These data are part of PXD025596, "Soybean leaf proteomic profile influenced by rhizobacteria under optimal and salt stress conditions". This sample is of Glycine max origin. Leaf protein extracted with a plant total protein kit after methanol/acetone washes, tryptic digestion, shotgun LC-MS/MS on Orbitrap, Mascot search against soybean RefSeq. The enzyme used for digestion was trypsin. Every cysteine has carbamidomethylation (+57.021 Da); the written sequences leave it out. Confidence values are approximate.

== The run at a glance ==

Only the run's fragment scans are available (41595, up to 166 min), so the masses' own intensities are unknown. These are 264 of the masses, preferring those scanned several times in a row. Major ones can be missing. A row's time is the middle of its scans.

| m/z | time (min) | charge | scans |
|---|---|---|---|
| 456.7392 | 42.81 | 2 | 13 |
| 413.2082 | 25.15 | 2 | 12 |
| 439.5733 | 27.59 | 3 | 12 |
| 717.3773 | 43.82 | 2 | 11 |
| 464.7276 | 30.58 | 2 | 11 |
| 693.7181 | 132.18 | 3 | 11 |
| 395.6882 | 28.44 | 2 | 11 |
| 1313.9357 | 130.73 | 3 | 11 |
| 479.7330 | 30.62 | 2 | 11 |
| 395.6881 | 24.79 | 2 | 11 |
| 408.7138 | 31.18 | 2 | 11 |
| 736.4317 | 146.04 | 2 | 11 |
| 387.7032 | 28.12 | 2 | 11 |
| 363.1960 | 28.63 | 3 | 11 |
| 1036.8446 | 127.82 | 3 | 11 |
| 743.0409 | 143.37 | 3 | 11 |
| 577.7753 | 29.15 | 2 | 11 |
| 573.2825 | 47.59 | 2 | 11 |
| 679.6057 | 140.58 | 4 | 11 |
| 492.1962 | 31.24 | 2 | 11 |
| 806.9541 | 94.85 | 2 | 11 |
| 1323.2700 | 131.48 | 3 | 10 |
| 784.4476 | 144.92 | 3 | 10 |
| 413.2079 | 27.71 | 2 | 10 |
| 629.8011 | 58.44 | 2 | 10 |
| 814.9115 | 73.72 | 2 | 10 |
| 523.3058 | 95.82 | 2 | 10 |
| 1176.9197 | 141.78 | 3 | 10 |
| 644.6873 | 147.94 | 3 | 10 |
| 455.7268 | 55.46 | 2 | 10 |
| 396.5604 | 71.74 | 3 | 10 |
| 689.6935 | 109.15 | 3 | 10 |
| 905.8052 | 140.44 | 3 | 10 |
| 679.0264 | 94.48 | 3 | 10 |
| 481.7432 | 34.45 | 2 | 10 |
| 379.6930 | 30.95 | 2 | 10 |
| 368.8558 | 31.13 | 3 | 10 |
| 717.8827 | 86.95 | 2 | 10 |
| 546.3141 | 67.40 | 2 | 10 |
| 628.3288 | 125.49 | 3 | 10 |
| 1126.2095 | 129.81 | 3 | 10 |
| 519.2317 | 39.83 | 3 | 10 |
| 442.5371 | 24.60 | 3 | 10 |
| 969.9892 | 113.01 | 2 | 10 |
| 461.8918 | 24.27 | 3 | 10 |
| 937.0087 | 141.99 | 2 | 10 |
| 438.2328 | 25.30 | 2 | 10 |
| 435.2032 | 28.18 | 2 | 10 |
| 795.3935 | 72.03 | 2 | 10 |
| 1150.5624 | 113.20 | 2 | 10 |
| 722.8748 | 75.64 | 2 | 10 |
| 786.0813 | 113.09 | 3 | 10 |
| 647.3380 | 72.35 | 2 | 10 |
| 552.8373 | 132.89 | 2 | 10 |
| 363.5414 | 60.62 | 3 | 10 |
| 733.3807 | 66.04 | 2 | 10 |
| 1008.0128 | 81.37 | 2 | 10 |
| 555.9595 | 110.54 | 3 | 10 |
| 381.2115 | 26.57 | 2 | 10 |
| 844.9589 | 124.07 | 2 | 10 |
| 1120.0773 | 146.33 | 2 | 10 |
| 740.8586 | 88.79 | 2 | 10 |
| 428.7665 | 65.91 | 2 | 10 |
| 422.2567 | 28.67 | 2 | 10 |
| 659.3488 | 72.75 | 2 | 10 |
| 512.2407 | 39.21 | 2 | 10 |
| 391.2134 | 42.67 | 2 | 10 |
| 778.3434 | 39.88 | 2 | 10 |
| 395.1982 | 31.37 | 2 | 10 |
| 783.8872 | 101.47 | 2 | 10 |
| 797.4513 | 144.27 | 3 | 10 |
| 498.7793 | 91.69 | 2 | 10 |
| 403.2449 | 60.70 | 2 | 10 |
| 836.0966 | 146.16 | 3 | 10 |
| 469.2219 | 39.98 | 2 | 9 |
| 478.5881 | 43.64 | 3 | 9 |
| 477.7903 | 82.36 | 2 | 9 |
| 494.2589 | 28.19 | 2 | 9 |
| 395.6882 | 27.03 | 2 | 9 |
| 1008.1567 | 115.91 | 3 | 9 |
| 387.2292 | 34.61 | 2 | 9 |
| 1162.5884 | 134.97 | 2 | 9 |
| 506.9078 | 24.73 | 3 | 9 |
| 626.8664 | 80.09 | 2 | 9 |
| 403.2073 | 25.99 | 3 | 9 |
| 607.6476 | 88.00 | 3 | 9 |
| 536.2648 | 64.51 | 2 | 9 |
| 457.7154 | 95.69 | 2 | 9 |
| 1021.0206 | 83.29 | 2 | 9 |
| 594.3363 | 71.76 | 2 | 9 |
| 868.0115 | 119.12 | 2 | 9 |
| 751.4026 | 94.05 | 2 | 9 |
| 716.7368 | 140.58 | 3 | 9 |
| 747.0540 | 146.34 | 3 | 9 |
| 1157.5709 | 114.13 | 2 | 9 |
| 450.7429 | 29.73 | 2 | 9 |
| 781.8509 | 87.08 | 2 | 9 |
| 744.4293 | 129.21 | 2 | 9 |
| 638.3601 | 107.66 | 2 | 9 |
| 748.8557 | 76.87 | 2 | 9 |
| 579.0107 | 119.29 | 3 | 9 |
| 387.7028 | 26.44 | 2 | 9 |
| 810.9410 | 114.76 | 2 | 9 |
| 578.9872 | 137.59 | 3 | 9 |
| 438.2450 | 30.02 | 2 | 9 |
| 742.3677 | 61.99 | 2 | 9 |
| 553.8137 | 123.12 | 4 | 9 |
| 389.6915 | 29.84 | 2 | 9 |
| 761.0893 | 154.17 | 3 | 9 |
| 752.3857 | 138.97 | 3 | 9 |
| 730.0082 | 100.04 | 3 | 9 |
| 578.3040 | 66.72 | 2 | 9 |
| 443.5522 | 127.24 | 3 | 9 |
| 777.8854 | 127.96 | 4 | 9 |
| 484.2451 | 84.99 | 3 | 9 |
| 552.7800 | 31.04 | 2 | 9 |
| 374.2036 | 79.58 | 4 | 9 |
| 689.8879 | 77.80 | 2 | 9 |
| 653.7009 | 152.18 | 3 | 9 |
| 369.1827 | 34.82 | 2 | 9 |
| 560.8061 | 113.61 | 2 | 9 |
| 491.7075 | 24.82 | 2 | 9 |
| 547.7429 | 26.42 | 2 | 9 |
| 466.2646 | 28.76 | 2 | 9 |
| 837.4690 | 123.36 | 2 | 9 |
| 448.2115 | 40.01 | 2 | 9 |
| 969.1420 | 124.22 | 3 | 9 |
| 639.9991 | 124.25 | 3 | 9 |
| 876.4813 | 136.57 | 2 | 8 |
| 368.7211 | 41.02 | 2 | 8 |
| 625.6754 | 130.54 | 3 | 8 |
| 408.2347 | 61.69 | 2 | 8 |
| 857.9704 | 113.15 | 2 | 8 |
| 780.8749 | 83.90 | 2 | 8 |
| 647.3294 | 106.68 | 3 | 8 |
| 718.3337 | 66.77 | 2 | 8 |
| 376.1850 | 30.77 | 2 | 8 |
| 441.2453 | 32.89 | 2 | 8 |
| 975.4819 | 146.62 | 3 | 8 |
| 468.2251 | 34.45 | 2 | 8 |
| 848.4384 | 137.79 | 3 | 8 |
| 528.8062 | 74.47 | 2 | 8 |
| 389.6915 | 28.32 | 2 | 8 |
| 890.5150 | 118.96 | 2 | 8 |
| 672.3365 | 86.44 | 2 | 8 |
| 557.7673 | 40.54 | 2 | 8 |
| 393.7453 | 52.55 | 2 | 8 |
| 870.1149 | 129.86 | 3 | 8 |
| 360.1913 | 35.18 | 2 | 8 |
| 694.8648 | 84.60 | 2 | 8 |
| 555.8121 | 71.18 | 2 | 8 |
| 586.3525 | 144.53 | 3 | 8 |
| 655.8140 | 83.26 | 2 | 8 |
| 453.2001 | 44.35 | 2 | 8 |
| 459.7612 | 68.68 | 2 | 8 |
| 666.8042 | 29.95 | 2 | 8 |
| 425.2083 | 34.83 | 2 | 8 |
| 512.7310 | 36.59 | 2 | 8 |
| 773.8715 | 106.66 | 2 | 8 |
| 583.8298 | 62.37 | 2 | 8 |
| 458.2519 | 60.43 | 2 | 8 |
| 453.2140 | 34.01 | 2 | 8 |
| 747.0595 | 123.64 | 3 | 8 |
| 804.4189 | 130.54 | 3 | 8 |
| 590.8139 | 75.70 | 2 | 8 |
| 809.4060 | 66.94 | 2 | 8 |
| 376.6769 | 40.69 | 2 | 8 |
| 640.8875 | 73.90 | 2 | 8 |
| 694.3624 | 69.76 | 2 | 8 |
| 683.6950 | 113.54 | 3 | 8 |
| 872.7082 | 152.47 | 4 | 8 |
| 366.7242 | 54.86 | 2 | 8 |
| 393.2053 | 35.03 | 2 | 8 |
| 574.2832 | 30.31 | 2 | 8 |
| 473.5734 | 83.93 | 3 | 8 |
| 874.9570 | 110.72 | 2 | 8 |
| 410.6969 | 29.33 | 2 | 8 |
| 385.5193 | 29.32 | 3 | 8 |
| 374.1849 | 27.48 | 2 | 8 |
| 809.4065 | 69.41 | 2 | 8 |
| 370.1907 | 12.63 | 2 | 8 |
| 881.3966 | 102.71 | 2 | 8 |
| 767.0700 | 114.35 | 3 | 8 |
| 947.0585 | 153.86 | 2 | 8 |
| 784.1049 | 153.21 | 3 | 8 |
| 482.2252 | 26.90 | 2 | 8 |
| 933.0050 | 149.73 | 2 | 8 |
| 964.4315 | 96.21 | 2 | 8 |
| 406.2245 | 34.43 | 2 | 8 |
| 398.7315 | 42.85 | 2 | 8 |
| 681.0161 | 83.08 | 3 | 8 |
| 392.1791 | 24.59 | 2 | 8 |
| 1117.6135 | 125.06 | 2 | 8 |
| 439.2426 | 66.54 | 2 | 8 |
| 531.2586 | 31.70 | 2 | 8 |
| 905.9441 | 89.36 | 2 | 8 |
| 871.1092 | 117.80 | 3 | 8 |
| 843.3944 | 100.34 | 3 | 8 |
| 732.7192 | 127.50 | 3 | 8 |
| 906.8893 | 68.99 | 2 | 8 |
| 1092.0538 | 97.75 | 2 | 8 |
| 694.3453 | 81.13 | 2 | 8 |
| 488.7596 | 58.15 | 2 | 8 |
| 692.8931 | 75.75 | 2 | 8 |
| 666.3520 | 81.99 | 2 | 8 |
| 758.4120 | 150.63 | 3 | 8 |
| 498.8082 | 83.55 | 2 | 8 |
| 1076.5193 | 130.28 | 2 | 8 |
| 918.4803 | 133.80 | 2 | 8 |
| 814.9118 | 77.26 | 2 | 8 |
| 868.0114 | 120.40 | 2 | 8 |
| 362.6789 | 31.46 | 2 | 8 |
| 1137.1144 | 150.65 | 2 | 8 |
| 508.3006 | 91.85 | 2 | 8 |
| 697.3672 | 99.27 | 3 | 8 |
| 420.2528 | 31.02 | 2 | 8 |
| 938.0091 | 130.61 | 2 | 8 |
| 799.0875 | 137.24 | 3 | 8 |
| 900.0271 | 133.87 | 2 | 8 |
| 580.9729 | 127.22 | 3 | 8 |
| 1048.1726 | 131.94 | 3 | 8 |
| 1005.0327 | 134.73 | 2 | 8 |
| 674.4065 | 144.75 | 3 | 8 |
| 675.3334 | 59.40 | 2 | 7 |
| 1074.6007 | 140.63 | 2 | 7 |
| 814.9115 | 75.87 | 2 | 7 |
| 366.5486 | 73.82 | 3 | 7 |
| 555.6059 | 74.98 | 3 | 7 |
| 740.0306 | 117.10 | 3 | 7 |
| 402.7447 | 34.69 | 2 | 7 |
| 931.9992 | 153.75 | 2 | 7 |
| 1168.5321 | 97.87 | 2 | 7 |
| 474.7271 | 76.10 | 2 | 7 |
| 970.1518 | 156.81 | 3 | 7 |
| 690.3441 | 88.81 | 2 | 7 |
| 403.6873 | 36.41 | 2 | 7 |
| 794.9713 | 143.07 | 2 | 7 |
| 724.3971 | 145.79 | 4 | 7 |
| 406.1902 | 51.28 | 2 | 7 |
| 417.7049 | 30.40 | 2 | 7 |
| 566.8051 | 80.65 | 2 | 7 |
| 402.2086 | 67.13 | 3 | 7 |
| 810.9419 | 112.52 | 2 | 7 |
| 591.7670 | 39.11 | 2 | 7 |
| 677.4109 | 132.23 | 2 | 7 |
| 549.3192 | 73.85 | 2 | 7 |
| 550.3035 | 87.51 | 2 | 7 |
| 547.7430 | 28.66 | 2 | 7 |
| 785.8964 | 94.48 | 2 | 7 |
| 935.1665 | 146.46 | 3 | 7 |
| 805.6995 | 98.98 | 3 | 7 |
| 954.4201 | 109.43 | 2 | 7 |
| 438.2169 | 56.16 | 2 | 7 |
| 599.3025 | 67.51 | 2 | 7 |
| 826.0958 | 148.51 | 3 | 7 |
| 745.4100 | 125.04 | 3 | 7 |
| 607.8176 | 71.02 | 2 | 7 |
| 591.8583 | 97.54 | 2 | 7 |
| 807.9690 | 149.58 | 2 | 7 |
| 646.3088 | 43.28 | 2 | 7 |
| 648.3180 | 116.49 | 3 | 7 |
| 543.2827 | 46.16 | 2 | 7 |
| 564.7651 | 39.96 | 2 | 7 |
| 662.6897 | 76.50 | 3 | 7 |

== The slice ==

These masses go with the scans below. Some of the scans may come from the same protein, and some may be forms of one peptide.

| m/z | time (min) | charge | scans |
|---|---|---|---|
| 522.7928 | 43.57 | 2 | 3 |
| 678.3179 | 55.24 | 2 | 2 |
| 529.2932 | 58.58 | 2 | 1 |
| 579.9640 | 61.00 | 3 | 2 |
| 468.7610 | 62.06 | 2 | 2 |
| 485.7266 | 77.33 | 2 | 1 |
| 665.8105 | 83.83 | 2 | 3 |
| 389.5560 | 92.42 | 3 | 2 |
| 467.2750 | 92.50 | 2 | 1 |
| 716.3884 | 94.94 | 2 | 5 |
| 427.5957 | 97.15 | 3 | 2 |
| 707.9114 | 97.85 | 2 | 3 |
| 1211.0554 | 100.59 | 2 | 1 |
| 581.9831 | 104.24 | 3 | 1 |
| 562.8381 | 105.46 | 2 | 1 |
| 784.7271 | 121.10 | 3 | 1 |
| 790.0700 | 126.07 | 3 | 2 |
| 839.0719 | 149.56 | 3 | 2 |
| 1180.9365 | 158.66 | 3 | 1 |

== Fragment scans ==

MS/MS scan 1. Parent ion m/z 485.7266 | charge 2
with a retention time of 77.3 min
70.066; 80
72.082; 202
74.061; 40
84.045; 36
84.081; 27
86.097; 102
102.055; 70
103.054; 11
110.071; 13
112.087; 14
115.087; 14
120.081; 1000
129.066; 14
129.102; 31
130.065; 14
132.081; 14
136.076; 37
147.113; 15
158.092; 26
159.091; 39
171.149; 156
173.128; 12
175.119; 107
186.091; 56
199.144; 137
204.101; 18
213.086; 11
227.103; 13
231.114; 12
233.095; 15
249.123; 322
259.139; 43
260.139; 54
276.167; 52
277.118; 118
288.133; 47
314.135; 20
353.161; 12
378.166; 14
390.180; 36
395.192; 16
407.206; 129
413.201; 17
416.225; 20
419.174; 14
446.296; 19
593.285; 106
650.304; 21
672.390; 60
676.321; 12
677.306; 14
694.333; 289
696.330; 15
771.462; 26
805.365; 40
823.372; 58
Best match: FETWMTR (prob. 99%)
From: Dienelactone hydrolase domain-containing protein (C6TJB9)
What each peak is:
74.06 → Imm-T
84.05 → Imm-E-H2O
102.06 → Imm-E
112.09 → Imm-R-NH3
120.08 → Imm-F
158.09 → y1-NH3
159.09 → Imm-W
175.12 → y1
233.10 → int. MT
249.12 → a2
259.14 → y2-NH3
260.14 → int. TW-CO
276.17 → y2
277.12 → b2
288.13 → int. TW
378.17 → b3
390.18 → y3-NH3
407.21 → y3
419.17 → int. TWM
593.29 → y4
676.32 → y5-H2O
677.31 → y5-NH3
694.33 → y5
805.37 → y6-H2O
823.37 → y6

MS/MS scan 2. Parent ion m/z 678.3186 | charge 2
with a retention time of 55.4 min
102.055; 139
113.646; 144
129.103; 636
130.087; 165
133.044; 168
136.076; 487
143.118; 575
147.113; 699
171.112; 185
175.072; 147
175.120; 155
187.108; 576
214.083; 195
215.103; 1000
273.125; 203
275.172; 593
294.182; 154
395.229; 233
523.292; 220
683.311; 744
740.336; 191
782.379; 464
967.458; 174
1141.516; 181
Best match: VDSSGQVCGATFK (prob. 99%)
From: DUF3700 domain-containing protein (C6T0A8)
What each peak is:
129.10 → y1-H2O
130.09 → y1-NH3
133.04 → Imm-C(cam)
147.11 → y1
175.07 → int. SS
187.11 → a2
215.10 → b2
294.18 → y2
395.23 → y3
523.29 → y5
683.31 → y6
782.38 → y7
967.46 → y9
1141.52 → y11

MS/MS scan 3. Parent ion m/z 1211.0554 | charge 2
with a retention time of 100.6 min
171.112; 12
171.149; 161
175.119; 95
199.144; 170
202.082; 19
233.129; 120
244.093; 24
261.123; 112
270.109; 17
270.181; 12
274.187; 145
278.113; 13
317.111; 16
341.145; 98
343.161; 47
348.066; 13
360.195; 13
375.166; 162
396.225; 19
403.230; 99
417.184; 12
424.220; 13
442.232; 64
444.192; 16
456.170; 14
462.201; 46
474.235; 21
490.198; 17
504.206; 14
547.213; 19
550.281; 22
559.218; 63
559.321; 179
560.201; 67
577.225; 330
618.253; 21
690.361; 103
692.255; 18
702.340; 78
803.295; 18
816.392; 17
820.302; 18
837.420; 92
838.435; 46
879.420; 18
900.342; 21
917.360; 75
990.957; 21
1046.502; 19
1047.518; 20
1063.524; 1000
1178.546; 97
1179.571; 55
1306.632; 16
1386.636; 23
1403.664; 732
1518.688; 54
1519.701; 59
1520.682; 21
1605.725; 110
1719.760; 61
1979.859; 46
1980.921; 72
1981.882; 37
Best match: VVAGDPYNSDPQDPEFMGVEVR (prob. 99%)
From: Magnesium-chelatase subunit ChlI, chloroplastic (CHLI, P93162)
What each peak is:
171.11 → int. VA
171.15 → a2
175.12 → y1
199.14 → b2
202.08 → int. NS
233.13 → int. PY-CO
244.09 → int. QD
261.12 → int. PY
270.11 → int. GDP
270.18 → b3
274.19 → y2
278.11 → int. YN
317.11 → int. NSD
341.15 → int. DPQ
343.16 → int. VAGD
375.17 → int. PYN
403.23 → y3
424.22 → b5-H2O
442.23 → b5
456.17 → int. DPQD
462.20 → int. PYNS
559.32 → y5
577.23 → int. PYNSD
690.36 → y6
702.34 → b7
816.39 → b8
837.42 → y7
1046.50 → y9-NH3
1063.52 → y9
1178.55 → y10
1386.64 → y12-NH3
1403.66 → y12
1518.69 → y13
1519.70 → y13 M+1
1605.73 → y14
1719.76 → y15
1979.86 → y17

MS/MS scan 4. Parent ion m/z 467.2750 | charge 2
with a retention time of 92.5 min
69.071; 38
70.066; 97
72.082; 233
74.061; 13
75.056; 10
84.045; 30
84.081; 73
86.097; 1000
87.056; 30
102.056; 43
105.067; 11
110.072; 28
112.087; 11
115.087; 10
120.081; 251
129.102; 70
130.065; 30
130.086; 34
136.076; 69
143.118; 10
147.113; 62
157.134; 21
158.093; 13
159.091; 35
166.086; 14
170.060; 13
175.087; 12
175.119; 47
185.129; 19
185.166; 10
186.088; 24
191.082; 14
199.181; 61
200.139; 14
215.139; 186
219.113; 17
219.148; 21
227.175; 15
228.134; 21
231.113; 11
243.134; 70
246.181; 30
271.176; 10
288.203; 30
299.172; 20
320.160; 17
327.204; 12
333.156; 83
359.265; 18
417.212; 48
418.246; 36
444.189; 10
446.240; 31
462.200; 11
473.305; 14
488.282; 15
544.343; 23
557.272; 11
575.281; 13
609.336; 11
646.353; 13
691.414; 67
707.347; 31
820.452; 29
Best match: IEFANLVK (prob. 99%)
From: 4-hydroxy-tetrahydrodipicolinate synthase, chloroplastic (DHPS1, Q42800)
What each peak is:
72.08 → Imm-V
84.05 → Imm-E-H2O
84.08 → Imm-K-NH3
86.10 → Imm-L/I
87.06 → Imm-N
102.06 → Imm-E
120.08 → Imm-F
129.10 → y1-H2O
130.09 → y1-NH3
147.11 → y1
158.09 → int. AN-CO
186.09 → int. AN
200.14 → int. NL-CO
215.14 → a2
219.11 → int. FA
228.13 → int. NL
243.13 → b2
246.18 → y2
299.17 → int. ANL
327.20 → int. NLV
333.16 → int. FAN
359.27 → y3
446.24 → int. FANL
462.20 → int. EFAN
473.31 → y4
544.34 → y5
557.27 → b5-H2O
575.28 → b5
691.41 → y6
820.45 → y7

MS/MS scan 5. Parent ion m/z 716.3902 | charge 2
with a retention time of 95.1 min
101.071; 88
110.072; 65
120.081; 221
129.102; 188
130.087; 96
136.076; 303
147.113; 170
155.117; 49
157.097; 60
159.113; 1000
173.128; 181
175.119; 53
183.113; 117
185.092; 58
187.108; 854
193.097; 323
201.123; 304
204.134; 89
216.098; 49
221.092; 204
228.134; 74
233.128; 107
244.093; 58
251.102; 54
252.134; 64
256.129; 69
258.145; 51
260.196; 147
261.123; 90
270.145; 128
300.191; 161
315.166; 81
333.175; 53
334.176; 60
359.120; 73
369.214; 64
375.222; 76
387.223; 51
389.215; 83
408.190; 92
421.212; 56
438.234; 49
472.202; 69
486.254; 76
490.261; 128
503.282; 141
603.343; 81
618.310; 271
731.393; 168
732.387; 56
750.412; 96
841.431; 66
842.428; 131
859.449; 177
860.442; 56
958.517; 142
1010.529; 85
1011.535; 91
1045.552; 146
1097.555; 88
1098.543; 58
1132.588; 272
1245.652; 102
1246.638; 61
Best match: SVLSSVQIDQDLK (prob. 99%)
From: Magnesium-chelatase subunit ChlI, chloroplastic (CHLI, P93162)
What each peak is:
101.07 → Imm-Q
129.10 → y1-H2O
130.09 → y1-NH3
147.11 → y1
159.11 → a2
173.13 → int. LS-CO
183.11 → int. LS-H2O
187.11 → b2
201.12 → int. LS
216.10 → int. DQ-CO
228.13 → int. VQ
244.09 → int. DQ
260.20 → y2
300.19 → b3
315.17 → int. SVQ
359.12 → int. DQD
369.21 → b4-H2O
375.22 → y3
387.22 → b4
472.20 → int. IDQD
486.25 → y4-NH3
503.28 → y4
618.31 → y5
731.39 → y6
842.43 → y7-NH3
859.45 → y7
958.52 → y8
1045.55 → y9
1132.59 → y10

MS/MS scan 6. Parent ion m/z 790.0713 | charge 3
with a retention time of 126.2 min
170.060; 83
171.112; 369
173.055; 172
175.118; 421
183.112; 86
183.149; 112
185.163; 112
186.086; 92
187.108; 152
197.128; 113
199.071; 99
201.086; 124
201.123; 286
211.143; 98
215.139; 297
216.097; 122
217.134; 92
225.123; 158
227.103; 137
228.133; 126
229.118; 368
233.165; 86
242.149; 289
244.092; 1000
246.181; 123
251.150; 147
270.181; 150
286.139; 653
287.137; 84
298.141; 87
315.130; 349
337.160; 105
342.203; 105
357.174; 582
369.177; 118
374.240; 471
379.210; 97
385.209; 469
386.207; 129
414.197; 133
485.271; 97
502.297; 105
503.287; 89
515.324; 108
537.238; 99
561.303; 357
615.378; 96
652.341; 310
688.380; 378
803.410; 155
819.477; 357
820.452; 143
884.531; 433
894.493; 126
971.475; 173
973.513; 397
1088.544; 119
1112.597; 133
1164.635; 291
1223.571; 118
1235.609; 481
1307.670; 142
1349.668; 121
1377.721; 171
Best match: VGLDVAEAQHLFDGLDWQGAVK (prob. 90%)
From: a variant or close relative of Dienelactone hydrolase domain-containing protein (C6TJB9)
What each peak is:
228.13 → int. GAV
246.18 → y2
270.18 → b3
286.14 → int. GLD
337.16 → int. AQH
374.24 → y4
379.21 → int. QHL
385.21 → b4
485.27 → y5-NH3
502.30 → y5
688.38 → y6
803.41 → y7
973.51 → y9
1088.54 → y10
1235.61 → y11

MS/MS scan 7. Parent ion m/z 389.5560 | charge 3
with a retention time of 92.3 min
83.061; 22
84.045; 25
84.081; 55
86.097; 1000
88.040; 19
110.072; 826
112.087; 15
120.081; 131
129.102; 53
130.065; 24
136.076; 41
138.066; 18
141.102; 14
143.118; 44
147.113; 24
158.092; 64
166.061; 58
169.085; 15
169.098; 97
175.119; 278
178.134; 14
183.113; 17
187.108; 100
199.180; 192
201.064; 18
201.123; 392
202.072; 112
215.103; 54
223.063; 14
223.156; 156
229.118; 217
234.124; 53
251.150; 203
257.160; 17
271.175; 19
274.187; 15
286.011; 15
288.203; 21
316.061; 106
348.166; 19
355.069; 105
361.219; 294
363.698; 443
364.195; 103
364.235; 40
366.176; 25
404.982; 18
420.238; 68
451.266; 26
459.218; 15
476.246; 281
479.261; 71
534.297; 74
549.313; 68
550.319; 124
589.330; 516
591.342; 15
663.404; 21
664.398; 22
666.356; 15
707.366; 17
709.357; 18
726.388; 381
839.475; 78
Best match: VDLLHLDSVR (prob. 99%)
From: cinnamoyl-CoA reductase (CCR, A0A0R0HCJ1)
What each peak is:
86.10 → Imm-L/I
88.04 → Imm-D
110.07 → Imm-H
112.09 → Imm-R-NH3
158.09 → y1-NH3
175.12 → y1
187.11 → a2
201.12 → int. DL-CO
215.10 → b2
223.16 → int. LH-CO
229.12 → int. DL
251.15 → int. LH
257.16 → y2-NH3
274.19 → y2
361.22 → y3
363.70 → y6²⁺
364.24 → int. LLH
366.18 → int. HLD
420.24 → y7²⁺
459.22 → y4-NH3
476.25 → y4
479.26 → int. DLLH
534.30 → y9²⁺
589.33 → y5
709.36 → y6-NH3
726.39 → y6
839.48 → y7

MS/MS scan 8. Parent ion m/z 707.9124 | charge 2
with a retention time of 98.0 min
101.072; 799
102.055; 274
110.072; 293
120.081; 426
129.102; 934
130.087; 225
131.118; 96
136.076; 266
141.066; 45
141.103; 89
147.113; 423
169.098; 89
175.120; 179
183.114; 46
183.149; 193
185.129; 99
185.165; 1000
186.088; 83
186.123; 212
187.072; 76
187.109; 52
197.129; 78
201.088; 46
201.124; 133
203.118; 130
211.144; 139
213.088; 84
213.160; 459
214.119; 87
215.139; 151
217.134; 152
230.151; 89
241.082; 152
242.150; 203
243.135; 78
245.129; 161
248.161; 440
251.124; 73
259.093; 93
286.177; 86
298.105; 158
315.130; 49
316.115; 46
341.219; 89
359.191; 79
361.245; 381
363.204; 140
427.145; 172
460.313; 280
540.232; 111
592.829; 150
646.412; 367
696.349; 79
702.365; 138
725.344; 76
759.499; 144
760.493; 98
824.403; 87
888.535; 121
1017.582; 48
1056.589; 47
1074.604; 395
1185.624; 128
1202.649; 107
Best match: VLQGEELSVVLTK (prob. 99%)
From: Magnesium-chelatase subunit ChlI, chloroplastic (CHLI, P93162)
What each peak is:
101.07 → Imm-Q
102.06 → Imm-E
129.10 → y1-H2O
130.09 → y1-NH3
147.11 → y1
169.10 → int. SV-H2O
183.11 → int. LS-H2O
185.17 → a2
186.09 → int. QG
187.07 → int. GE
187.11 → int. SV
197.13 → int. LT-H2O
201.12 → int. LS
213.16 → b2
215.14 → int. LT
230.15 → y2-H2O
241.08 → int. EE-H2O
242.15 → int. LQ
243.14 → int. EL
248.16 → y2
259.09 → int. EE
286.18 → int. SVV
298.11 → int. GEE-H2O
315.13 → int. QGE
316.12 → int. GEE
341.22 → b3
361.25 → y3
460.31 → y4
592.83 → y11-H2O²⁺
646.41 → y6
759.50 → y7
888.54 → y8
1017.58 → y9
1056.59 → y10-H2O
1074.60 → y10

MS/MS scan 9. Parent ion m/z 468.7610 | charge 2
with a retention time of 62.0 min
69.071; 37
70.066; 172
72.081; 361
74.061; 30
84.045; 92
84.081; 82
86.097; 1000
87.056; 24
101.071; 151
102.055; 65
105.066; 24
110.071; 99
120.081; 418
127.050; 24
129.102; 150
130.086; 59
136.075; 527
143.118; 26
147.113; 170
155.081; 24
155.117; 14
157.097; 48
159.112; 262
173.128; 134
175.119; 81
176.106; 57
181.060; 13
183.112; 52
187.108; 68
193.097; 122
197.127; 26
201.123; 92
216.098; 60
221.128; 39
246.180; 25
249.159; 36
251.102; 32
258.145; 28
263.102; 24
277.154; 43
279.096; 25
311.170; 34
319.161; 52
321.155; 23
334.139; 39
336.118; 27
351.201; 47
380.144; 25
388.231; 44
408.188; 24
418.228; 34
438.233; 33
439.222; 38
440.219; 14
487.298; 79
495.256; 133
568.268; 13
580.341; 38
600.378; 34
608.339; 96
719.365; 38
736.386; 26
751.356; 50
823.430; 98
Best match: ISQLGSGFK (prob. 99%)
From: Dienelactone hydrolase domain-containing protein (C6TJB9)
What each peak is:
84.05 → Imm-Q-NH3
84.08 → Imm-K-NH3
86.10 → Imm-L/I
101.07 → Imm-Q
120.08 → Imm-F
129.10 → y1-H2O
130.09 → y1-NH3
147.11 → y1
173.13 → a2
183.11 → b2-H2O
201.12 → b2
216.10 → int. SQ
258.15 → int. LGS
277.15 → y2-NH3
311.17 → b3-H2O
351.20 → y3
438.23 → y4
495.26 → y5
608.34 → y6
719.37 → y7-NH3
823.43 → y8

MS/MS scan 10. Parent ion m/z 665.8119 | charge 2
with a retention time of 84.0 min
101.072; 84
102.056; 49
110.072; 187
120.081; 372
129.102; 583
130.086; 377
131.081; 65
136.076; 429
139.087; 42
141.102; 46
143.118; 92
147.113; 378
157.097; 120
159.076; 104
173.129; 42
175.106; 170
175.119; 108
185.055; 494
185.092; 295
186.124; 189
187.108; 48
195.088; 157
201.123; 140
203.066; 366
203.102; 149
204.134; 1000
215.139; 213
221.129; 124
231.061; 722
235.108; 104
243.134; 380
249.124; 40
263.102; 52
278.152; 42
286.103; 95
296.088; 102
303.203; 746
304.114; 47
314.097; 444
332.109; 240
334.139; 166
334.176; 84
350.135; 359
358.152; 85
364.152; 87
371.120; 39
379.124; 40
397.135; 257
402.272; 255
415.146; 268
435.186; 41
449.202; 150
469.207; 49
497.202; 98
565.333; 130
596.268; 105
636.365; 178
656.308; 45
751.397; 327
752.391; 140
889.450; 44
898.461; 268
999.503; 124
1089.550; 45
Best match: DDTTFDAYVVGK (prob. 99%)
From: Dienelactone hydrolase domain-containing protein (C6TJB9)
What each peak is:
120.08 → Imm-F
129.10 → y1-H2O
130.09 → y1-NH3
136.08 → Imm-Y
147.11 → y1
157.10 → int. VG
175.11 → int. TT-CO
185.09 → int. TT-H2O
186.12 → y2-H2O
187.11 → y2-NH3
203.07 → a2
203.10 → int. TT
204.13 → y2
221.13 → int. TF-CO
231.06 → b2
235.11 → int. AY
249.12 → int. TF
263.10 → int. FD
303.20 → y3
304.11 → a3
314.10 → b3-H2O
332.11 → b3
334.14 → int. FDA
334.18 → int. AYV
350.14 → int. DAY
364.15 → int. TFD
402.27 → y4
415.15 → b4-H2O
435.19 → int. TFDA
449.20 → int. DAYV
497.20 → int. FDAY
565.33 → y5
636.37 → y6
751.40 → y7
898.46 → y8
999.50 → y9

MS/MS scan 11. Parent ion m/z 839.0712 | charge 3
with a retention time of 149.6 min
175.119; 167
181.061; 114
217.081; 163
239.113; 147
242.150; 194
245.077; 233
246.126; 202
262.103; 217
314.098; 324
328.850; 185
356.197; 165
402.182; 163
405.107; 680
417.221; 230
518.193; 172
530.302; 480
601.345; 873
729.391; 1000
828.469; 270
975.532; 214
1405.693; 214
Best match: DECIQIIHTWDEFVQALNQR (prob. 99%)
From: proline--tRNA ligase (LOC100816763, I1JQX3)
What each peak is:
175.12 → y1
217.08 → a2
239.11 → int. HT
242.15 → int. IQ
245.08 → b2
402.18 → int. CIQ
405.11 → b3
417.22 → y3
518.19 → b4
530.30 → y4
601.35 → y5
729.39 → y6
828.47 → y7
975.53 → y8
1405.69 → y11

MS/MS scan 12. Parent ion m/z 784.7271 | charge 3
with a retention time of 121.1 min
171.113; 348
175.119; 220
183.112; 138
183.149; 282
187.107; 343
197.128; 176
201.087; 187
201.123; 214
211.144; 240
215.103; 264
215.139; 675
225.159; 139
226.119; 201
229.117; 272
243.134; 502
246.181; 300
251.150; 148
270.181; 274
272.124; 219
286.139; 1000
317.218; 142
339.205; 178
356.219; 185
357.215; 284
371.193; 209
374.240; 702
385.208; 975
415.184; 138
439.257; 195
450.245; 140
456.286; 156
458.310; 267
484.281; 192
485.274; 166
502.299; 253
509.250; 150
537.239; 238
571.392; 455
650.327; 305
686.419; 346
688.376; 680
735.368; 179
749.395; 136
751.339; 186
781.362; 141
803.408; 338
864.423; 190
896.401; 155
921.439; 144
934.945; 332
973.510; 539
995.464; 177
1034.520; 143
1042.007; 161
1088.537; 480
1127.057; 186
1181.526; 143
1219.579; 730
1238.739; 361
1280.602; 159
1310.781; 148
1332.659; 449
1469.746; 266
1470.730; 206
Best match: VGLDVAEAQHLMDGLDWQGAVK (prob. 99%)
From: Dienelactone hydrolase domain-containing protein (C6TJB9)
What each peak is:
171.11 → int. GL
187.11 → int. DV-CO
201.09 → int. AE
201.12 → int. LD-CO
215.10 → int. DV
229.12 → int. LD
246.18 → y2
251.15 → int. HL
270.18 → b3
272.12 → int. AEA
286.14 → int. GLD
317.22 → y3
357.22 → y4-NH3
371.19 → int. VAEA
374.24 → y4
385.21 → b4
415.18 → int. DVAE
450.25 → int. AQHL
484.28 → b5
485.27 → y5-NH3
502.30 → y5
688.38 → y6
735.37 → y13²⁺
803.41 → y7
934.95 → y17²⁺
973.51 → y9
1042.01 → y19²⁺
1088.54 → y10
1127.06 → y21²⁺
1219.58 → y11
1332.66 → y12

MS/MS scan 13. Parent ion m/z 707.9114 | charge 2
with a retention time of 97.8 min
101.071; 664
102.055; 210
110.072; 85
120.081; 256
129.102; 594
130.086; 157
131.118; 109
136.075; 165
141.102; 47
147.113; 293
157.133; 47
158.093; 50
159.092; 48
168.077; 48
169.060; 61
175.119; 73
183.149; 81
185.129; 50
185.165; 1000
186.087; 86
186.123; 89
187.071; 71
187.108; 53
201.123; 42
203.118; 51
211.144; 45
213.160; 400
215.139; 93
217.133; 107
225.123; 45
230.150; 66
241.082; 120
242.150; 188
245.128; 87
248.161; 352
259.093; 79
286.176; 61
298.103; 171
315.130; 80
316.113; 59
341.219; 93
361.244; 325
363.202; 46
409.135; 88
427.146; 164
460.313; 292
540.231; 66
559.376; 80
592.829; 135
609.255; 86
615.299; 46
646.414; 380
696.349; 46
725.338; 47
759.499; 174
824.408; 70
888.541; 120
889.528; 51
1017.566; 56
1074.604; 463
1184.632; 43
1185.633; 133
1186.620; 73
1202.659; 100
Same precursor as scan 8 and at about the same time. Shared peaks include scan 8's y1, y2, y3, y4, y6, y7, y8 and y10.
Best match: VLQGEELSVVLTK (prob. 99%)
From: Magnesium-chelatase subunit ChlI, chloroplastic (CHLI, P93162)
What each peak is:
101.07 → Imm-Q
102.06 → Imm-E
129.10 → y1-H2O
130.09 → y1-NH3
147.11 → y1
158.09 → int. QG-CO
169.06 → int. GE-H2O
185.17 → a2
186.09 → int. QG
187.07 → int. GE
187.11 → int. SV
201.12 → int. LS
213.16 → b2
215.14 → int. LT
230.15 → y2-H2O
241.08 → int. EE-H2O
242.15 → int. LQ
248.16 → y2
259.09 → int. EE
286.18 → int. SVV
298.10 → int. GEE-H2O
315.13 → int. QGE
316.11 → int. GEE
341.22 → b3
361.24 → y3
460.31 → y4
559.38 → y5
592.83 → y11-H2O²⁺
646.41 → y6
759.50 → y7
888.54 → y8
1074.60 → y10
1185.63 → y11-NH3
1202.66 → y11

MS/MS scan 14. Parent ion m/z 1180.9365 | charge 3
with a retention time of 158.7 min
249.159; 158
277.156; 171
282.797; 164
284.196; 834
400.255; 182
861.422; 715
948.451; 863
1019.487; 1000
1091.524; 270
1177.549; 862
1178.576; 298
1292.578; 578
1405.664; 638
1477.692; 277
Best match: GILYVDEVNLLDDHLVDVLLDSAASGWNTVER (prob. 60%)
From: Magnesium-chelatase subunit ChlI, chloroplastic (CHLI, P93162), if the peptide is right
What each peak is:
249.16 → int. LY-CO
277.16 → int. LY
284.20 → b3
861.42 → y7
948.45 → y8
1019.49 → y9
1177.55 → y11
1292.58 → y12
1405.66 → y13

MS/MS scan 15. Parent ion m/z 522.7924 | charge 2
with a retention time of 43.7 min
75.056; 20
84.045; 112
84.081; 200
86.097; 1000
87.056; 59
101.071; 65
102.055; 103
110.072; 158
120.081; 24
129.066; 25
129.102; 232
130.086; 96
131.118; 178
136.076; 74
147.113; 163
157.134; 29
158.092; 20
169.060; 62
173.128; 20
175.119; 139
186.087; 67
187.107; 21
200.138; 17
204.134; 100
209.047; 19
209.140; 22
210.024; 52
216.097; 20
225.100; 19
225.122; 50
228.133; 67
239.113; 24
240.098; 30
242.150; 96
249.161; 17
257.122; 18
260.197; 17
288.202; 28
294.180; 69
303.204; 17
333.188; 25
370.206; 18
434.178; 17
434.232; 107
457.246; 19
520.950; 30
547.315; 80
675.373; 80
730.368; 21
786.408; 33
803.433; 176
Best match: LQQQITSAR (prob. 99%)
From: Magnesium-chelatase subunit ChlI, chloroplastic (CHLI, P93162)
What each peak is:
84.05 → Imm-Q-NH3
86.10 → Imm-L/I
101.07 → Imm-Q
158.09 → y1-NH3
175.12 → y1
225.12 → b2-NH3
242.15 → b2
257.12 → int. QQ
333.19 → y3
370.21 → b3
434.23 → y4
457.25 → y8-H2O²⁺
547.32 → y5
675.37 → y6
786.41 → y7-NH3
803.43 → y7

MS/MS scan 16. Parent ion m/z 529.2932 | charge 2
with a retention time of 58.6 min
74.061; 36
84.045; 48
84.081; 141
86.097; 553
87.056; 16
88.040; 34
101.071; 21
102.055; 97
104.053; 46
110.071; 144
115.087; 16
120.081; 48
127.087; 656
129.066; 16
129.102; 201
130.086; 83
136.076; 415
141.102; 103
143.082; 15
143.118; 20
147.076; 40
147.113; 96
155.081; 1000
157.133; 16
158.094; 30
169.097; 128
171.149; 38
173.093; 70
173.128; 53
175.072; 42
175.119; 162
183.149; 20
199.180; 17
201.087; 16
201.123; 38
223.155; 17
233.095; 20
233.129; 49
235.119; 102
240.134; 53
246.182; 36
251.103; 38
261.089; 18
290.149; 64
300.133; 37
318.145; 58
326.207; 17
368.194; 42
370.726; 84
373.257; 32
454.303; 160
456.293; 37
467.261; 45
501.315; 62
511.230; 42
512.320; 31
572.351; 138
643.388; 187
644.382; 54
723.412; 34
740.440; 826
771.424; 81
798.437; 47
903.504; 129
Best match: GPYPAAQVVR (prob. 99%)
From: DUF3700 domain-containing protein (C6T0A8)
What each peak is:
84.05 → Imm-Q-NH3
101.07 → Imm-Q
115.09 → int. AA-CO
127.09 → a2
136.08 → Imm-Y
141.10 → int. PA-CO
143.08 → int. AA
155.08 → b2
158.09 → y1-NH3
169.10 → int. PA
175.12 → y1
240.13 → int. PAA
290.15 → a3
300.13 → b3-H2O
318.15 → b3
368.19 → int. PAAQ
370.73 → y7²⁺
373.26 → y3
467.26 → int. PAAQV
501.32 → y4
572.35 → y5
643.39 → y6
723.41 → y7-NH3
740.44 → y7
903.50 → y8

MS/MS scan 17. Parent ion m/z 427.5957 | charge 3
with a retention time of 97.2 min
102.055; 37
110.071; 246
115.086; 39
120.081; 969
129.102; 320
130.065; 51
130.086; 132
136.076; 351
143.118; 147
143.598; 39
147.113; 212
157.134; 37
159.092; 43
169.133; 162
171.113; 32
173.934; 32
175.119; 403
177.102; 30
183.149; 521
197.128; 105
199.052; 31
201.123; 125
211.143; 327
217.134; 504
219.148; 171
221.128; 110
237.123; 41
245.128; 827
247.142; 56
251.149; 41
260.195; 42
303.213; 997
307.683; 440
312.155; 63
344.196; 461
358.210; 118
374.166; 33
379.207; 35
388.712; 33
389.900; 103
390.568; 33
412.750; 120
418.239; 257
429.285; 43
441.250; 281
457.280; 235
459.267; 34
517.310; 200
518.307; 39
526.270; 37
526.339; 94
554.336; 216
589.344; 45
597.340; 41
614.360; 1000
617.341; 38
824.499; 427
Best match: LPFVPLPVDKR (prob. 99%)
From: 4-hydroxy-tetrahydrodipicolinate synthase, chloroplastic (DHPS1, Q42800)
What each peak is:
120.08 → Imm-F
143.60 → y2-NH3²⁺
169.13 → int. VP-CO
175.12 → y1
183.15 → a2
197.13 → int. VP
211.14 → b2
217.13 → int. PF-CO
219.15 → int. FV-CO
245.13 → int. PF
247.14 → int. FV
303.21 → y2
307.68 → y5²⁺
312.16 → int. PVD
344.20 → int. PFV
358.21 → b3
389.90 → y10³⁺
412.75 → y7²⁺
418.24 → y3
429.29 → a4
441.25 → int. PFVP
457.28 → b4
517.31 → y4
526.34 → a5
554.34 → b5
597.34 → y5-NH3
614.36 → y5
824.50 → y7

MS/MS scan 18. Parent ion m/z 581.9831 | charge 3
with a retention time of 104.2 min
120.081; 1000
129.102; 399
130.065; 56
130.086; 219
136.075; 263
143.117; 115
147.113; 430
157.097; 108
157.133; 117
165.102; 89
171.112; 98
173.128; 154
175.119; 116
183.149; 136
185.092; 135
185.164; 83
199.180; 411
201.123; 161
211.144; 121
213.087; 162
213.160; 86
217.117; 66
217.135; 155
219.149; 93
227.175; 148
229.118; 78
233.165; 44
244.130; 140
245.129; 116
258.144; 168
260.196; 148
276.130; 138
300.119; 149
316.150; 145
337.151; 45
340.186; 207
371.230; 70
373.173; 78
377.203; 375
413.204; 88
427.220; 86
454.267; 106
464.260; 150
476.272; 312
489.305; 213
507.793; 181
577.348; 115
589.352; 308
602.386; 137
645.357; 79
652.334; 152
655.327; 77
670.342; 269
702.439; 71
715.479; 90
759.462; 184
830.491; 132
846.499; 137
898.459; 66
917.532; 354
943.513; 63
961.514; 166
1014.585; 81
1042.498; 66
Best match: KDPLESIDSGLLVTEK (prob. 99%)
From: Magnesium-chelatase subunit ChlI, chloroplastic (CHLI, P93162)
What each peak is:
129.10 → y1-H2O
130.09 → y1-NH3
147.11 → y1
244.13 → b2
258.14 → y2-H2O
316.15 → int. SID
340.19 → int. PLE
371.23 → y7-H2O²⁺
373.17 → int. IDSG
377.20 → y3
427.22 → int. PLES
454.27 → b4
476.27 → y4
589.35 → y5
652.33 → b6-H2O
655.33 → int. PLESID
670.34 → b6
702.44 → y6
759.46 → y7
846.50 → y8
898.46 → b8
943.51 → y9-H2O
961.51 → y9
1042.50 → b10
Probable second peptide in the scan: FPSDLLTQLK/2 at m/z 581.33, with b2 245.13, y2 260.20, y4 489.31, y5 602.39, y8 917.53, y9 1014.59

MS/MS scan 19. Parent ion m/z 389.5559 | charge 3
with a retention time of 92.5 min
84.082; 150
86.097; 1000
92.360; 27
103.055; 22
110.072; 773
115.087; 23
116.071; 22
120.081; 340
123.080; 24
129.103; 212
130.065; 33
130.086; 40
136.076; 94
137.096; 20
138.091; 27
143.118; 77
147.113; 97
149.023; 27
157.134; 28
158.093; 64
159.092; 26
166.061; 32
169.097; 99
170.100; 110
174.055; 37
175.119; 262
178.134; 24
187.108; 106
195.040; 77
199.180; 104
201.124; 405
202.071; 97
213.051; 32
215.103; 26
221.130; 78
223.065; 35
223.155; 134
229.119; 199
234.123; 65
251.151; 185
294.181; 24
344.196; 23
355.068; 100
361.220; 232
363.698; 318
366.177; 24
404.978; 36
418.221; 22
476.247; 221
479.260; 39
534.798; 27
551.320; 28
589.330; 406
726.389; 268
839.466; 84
Same precursor as scan 7 and at about the same time. Recurring here: scan 7's b2, y1, y3, y4, y5, y6, y6²⁺ and y7.
Best match: VDLLHLDSVR (prob. 99%)
From: cinnamoyl-CoA reductase (CCR, A0A0R0HCJ1)
What each peak is:
86.10 → Imm-L/I
110.07 → Imm-H
158.09 → y1-NH3
175.12 → y1
187.11 → a2
201.12 → int. DL-CO
215.10 → b2
223.16 → int. LH-CO
229.12 → int. DL
251.15 → int. LH
344.20 → y3-NH3
361.22 → y3
363.70 → y6²⁺
366.18 → int. HLD
476.25 → y4
479.26 → int. DLLH
589.33 → y5
726.39 → y6
839.47 → y7

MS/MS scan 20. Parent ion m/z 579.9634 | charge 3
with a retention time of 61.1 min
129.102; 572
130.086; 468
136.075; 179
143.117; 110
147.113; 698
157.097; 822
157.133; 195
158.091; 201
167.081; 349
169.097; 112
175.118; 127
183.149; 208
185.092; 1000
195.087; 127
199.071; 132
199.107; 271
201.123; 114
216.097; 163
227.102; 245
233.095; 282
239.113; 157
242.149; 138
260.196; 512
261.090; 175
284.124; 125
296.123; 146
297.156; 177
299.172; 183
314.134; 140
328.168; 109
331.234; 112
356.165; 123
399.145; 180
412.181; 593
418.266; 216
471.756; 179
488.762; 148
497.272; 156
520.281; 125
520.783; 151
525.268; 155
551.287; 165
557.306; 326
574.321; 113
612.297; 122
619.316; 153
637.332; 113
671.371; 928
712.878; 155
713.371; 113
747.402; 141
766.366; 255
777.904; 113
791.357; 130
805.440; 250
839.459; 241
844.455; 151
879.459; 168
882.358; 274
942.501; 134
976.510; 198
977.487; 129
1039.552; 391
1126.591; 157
Best match: SPEGLQSPHSNSVSALK (prob. 99%)
From: DUF3700 domain-containing protein (C6T0A8)
What each peak is:
129.10 → y1-H2O
130.09 → y1-NH3
147.11 → y1
157.10 → a2
167.08 → b2-H2O
185.09 → b2
199.11 → int. PE-CO
201.12 → y4-NH3²⁺
216.10 → int. QS
227.10 → int. PE
242.15 → int. LQ
260.20 → y2
284.12 → int. PEG
296.12 → b3-H2O
299.17 → int. GLQ
314.13 → b3
331.23 → y3
418.27 → y4
471.76 → y9²⁺
520.28 → y10²⁺
520.78 → y10²⁺ M+1
525.27 → int. PEGLQ
612.30 → b6
619.32 → y12-NH3²⁺
712.88 → y14²⁺
805.44 → y8
942.50 → y9
1039.55 → y10
1126.59 → y11

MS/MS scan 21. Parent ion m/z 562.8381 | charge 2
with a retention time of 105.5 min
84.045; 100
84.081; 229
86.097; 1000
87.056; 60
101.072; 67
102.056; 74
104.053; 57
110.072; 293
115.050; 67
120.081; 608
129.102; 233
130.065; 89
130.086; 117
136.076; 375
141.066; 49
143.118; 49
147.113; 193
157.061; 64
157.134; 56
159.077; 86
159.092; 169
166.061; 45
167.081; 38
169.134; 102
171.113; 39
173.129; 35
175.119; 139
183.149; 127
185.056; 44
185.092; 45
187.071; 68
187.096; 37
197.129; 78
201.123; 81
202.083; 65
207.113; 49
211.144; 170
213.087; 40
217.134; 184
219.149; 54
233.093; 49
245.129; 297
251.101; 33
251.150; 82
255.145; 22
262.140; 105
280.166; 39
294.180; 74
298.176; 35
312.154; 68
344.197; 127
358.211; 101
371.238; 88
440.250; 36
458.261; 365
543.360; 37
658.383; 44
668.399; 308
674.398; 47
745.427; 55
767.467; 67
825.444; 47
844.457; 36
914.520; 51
Compared with scan 17, this peptide measures about 156.10 Da lighter. Shared peaks include scan 17's b2 and b3. Shifted by that mass: scan 17's y2 to 147.11 (y1 here), y3 to 262.14 (y2 here), y5 to 458.26 (y4 here), y7 to 668.40 (y6 here).
Best match: LPFVPLPVDK (prob. 99%)
From: 4-hydroxy-tetrahydrodipicolinate synthase, chloroplastic (DHPS1, Q42800)
What each peak is:
84.08 → Imm-K-NH3
86.10 → Imm-L/I
120.08 → Imm-F
129.10 → y1-H2O
130.09 → y1-NH3
147.11 → y1
169.13 → int. VP-CO
183.15 → a2
197.13 → int. VP
211.14 → b2
217.13 → int. PF-CO
245.13 → int. PF
262.14 → y2
312.15 → int. PVD
344.20 → int. PFV
358.21 → b3
440.25 → y4-H2O
458.26 → y4
668.40 → y6
767.47 → y7

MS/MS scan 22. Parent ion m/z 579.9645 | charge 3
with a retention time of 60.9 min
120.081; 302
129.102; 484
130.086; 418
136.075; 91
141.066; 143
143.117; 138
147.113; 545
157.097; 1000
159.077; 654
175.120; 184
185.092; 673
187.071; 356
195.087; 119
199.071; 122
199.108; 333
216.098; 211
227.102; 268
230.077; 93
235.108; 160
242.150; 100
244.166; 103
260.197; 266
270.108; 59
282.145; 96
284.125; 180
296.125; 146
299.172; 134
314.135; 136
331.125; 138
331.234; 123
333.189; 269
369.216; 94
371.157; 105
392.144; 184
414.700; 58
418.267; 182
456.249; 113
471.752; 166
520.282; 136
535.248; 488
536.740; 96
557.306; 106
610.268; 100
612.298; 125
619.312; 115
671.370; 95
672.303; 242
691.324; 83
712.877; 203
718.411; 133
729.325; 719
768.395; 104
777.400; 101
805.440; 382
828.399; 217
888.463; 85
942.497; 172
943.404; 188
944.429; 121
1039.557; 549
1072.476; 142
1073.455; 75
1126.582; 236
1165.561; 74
Same precursor as scan 20 and at about the same time. The peaks in common include that scan's y4, y8, y9, y9²⁺, y10, y10²⁺, y11 and y14²⁺.
Best match: SPEGLQSPHSNSVSALK (prob. 99%)
From: DUF3700 domain-containing protein (C6T0A8)
What each peak is:
129.10 → y1-H2O
130.09 → y1-NH3
141.07 → int. SA-H2O
147.11 → y1
157.10 → a2
159.08 → int. SA
185.09 → b2
199.11 → int. PE-CO
216.10 → int. QS
227.10 → int. PE
242.15 → int. LQ
260.20 → y2
284.13 → int. PEG
296.13 → b3-H2O
299.17 → int. GLQ
314.14 → b3
331.23 → y3
371.16 → b4
418.27 → y4
471.75 → y9²⁺
520.28 → y10²⁺
612.30 → b6
619.31 → y12-NH3²⁺
712.88 → y14²⁺
718.41 → y7
768.40 → y15-H2O²⁺
777.40 → y15²⁺
805.44 → y8
942.50 → y9
1039.56 → y10
1126.58 → y11
Probable second peptide in the scan: DATNDFEDVGHSDSAR/3 at m/z 579.24, with y1 175.12, b2 187.07, y3 333.19, y5 535.25, y6 672.30, y7 729.33, y8 828.40

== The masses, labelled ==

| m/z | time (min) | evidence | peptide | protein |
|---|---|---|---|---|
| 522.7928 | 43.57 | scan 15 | LQQQITSAR | CHLI |
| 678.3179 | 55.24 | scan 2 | VDSSGQVCGATFK | DUF3700 domain-containing protein (C6T0A8) |
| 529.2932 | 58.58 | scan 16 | GPYPAAQVVR | DUF3700 domain-containing protein (C6T0A8) |
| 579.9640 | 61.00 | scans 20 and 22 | SPEGLQSPHSNSVSALK | DUF3700 domain-containing protein (C6T0A8) |
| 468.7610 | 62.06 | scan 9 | ISQLGSGFK | Dienelactone hydrolase domain-containing protein (C6TJB9) |
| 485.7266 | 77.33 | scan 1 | FETWMTR | Dienelactone hydrolase domain-containing protein (C6TJB9) |
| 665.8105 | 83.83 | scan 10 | DDTTFDAYVVGK | Dienelactone hydrolase domain-containing protein (C6TJB9) |
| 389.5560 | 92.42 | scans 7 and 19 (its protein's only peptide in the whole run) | VDLLHLDSVR | CCR (rests on one peptide) |
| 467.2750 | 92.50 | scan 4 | IEFANLVK | DHPS1 |
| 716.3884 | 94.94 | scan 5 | SVLSSVQIDQDLK | CHLI |
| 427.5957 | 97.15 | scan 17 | LPFVPLPVDKR | DHPS1 |
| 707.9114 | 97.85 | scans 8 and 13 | VLQGEELSVVLTK | CHLI |
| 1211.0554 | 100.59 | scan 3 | VVAGDPYNSDPQDPEFMGVEVR | CHLI |
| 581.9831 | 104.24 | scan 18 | KDPLESIDSGLLVTEK | CHLI |
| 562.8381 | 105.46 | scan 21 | LPFVPLPVDK | DHPS1 |
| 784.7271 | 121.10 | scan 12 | VGLDVAEAQHLMDGLDWQGAVK | Dienelactone hydrolase domain-containing protein (C6TJB9) |
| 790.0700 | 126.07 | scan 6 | VGLDVAEAQHLFDGLDWQGAVK | a variant or close relative of Dienelactone hydrolase domain-containing protein (C6TJB9) |
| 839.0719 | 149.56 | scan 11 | DECIQIIHTWDEFVQALNQR | proline--tRNA ligase (I1JQX3) |
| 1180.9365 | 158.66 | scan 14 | GILYVDEVNLLDDHLVDVLLDSAASGWNTVER (uncertain) | CHLI, if the peptide is right |

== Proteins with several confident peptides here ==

- Scans 1, 6, 9, 10 and 12: 5 peptides of Dienelactone hydrolase domain-containing protein (C6TJB9) or of its close relatives.
- Scans 2, 16, 20 and 22: 3 peptides of DUF3700 domain-containing protein (C6T0A8). These scans cover residues 12-28, 116-125 and 213-225 of its 255 residues.
- Scans 3, 5, 8, 13, 15 and 18: 5 peptides of Magnesium-chelatase subunit ChlI, chloroplastic (CHLI, P93162). These scans cover residues 138-159, 162-174, 323-344 and 400-415 of its 421 residues. Scan 14 may belong here too.
- Scans 4, 17 and 21: 3 peptides of 4-hydroxy-tetrahydrodipicolinate synthase, chloroplastic (DHPS1, Q42800). These scans cover residues 287-305 of its 332 residues.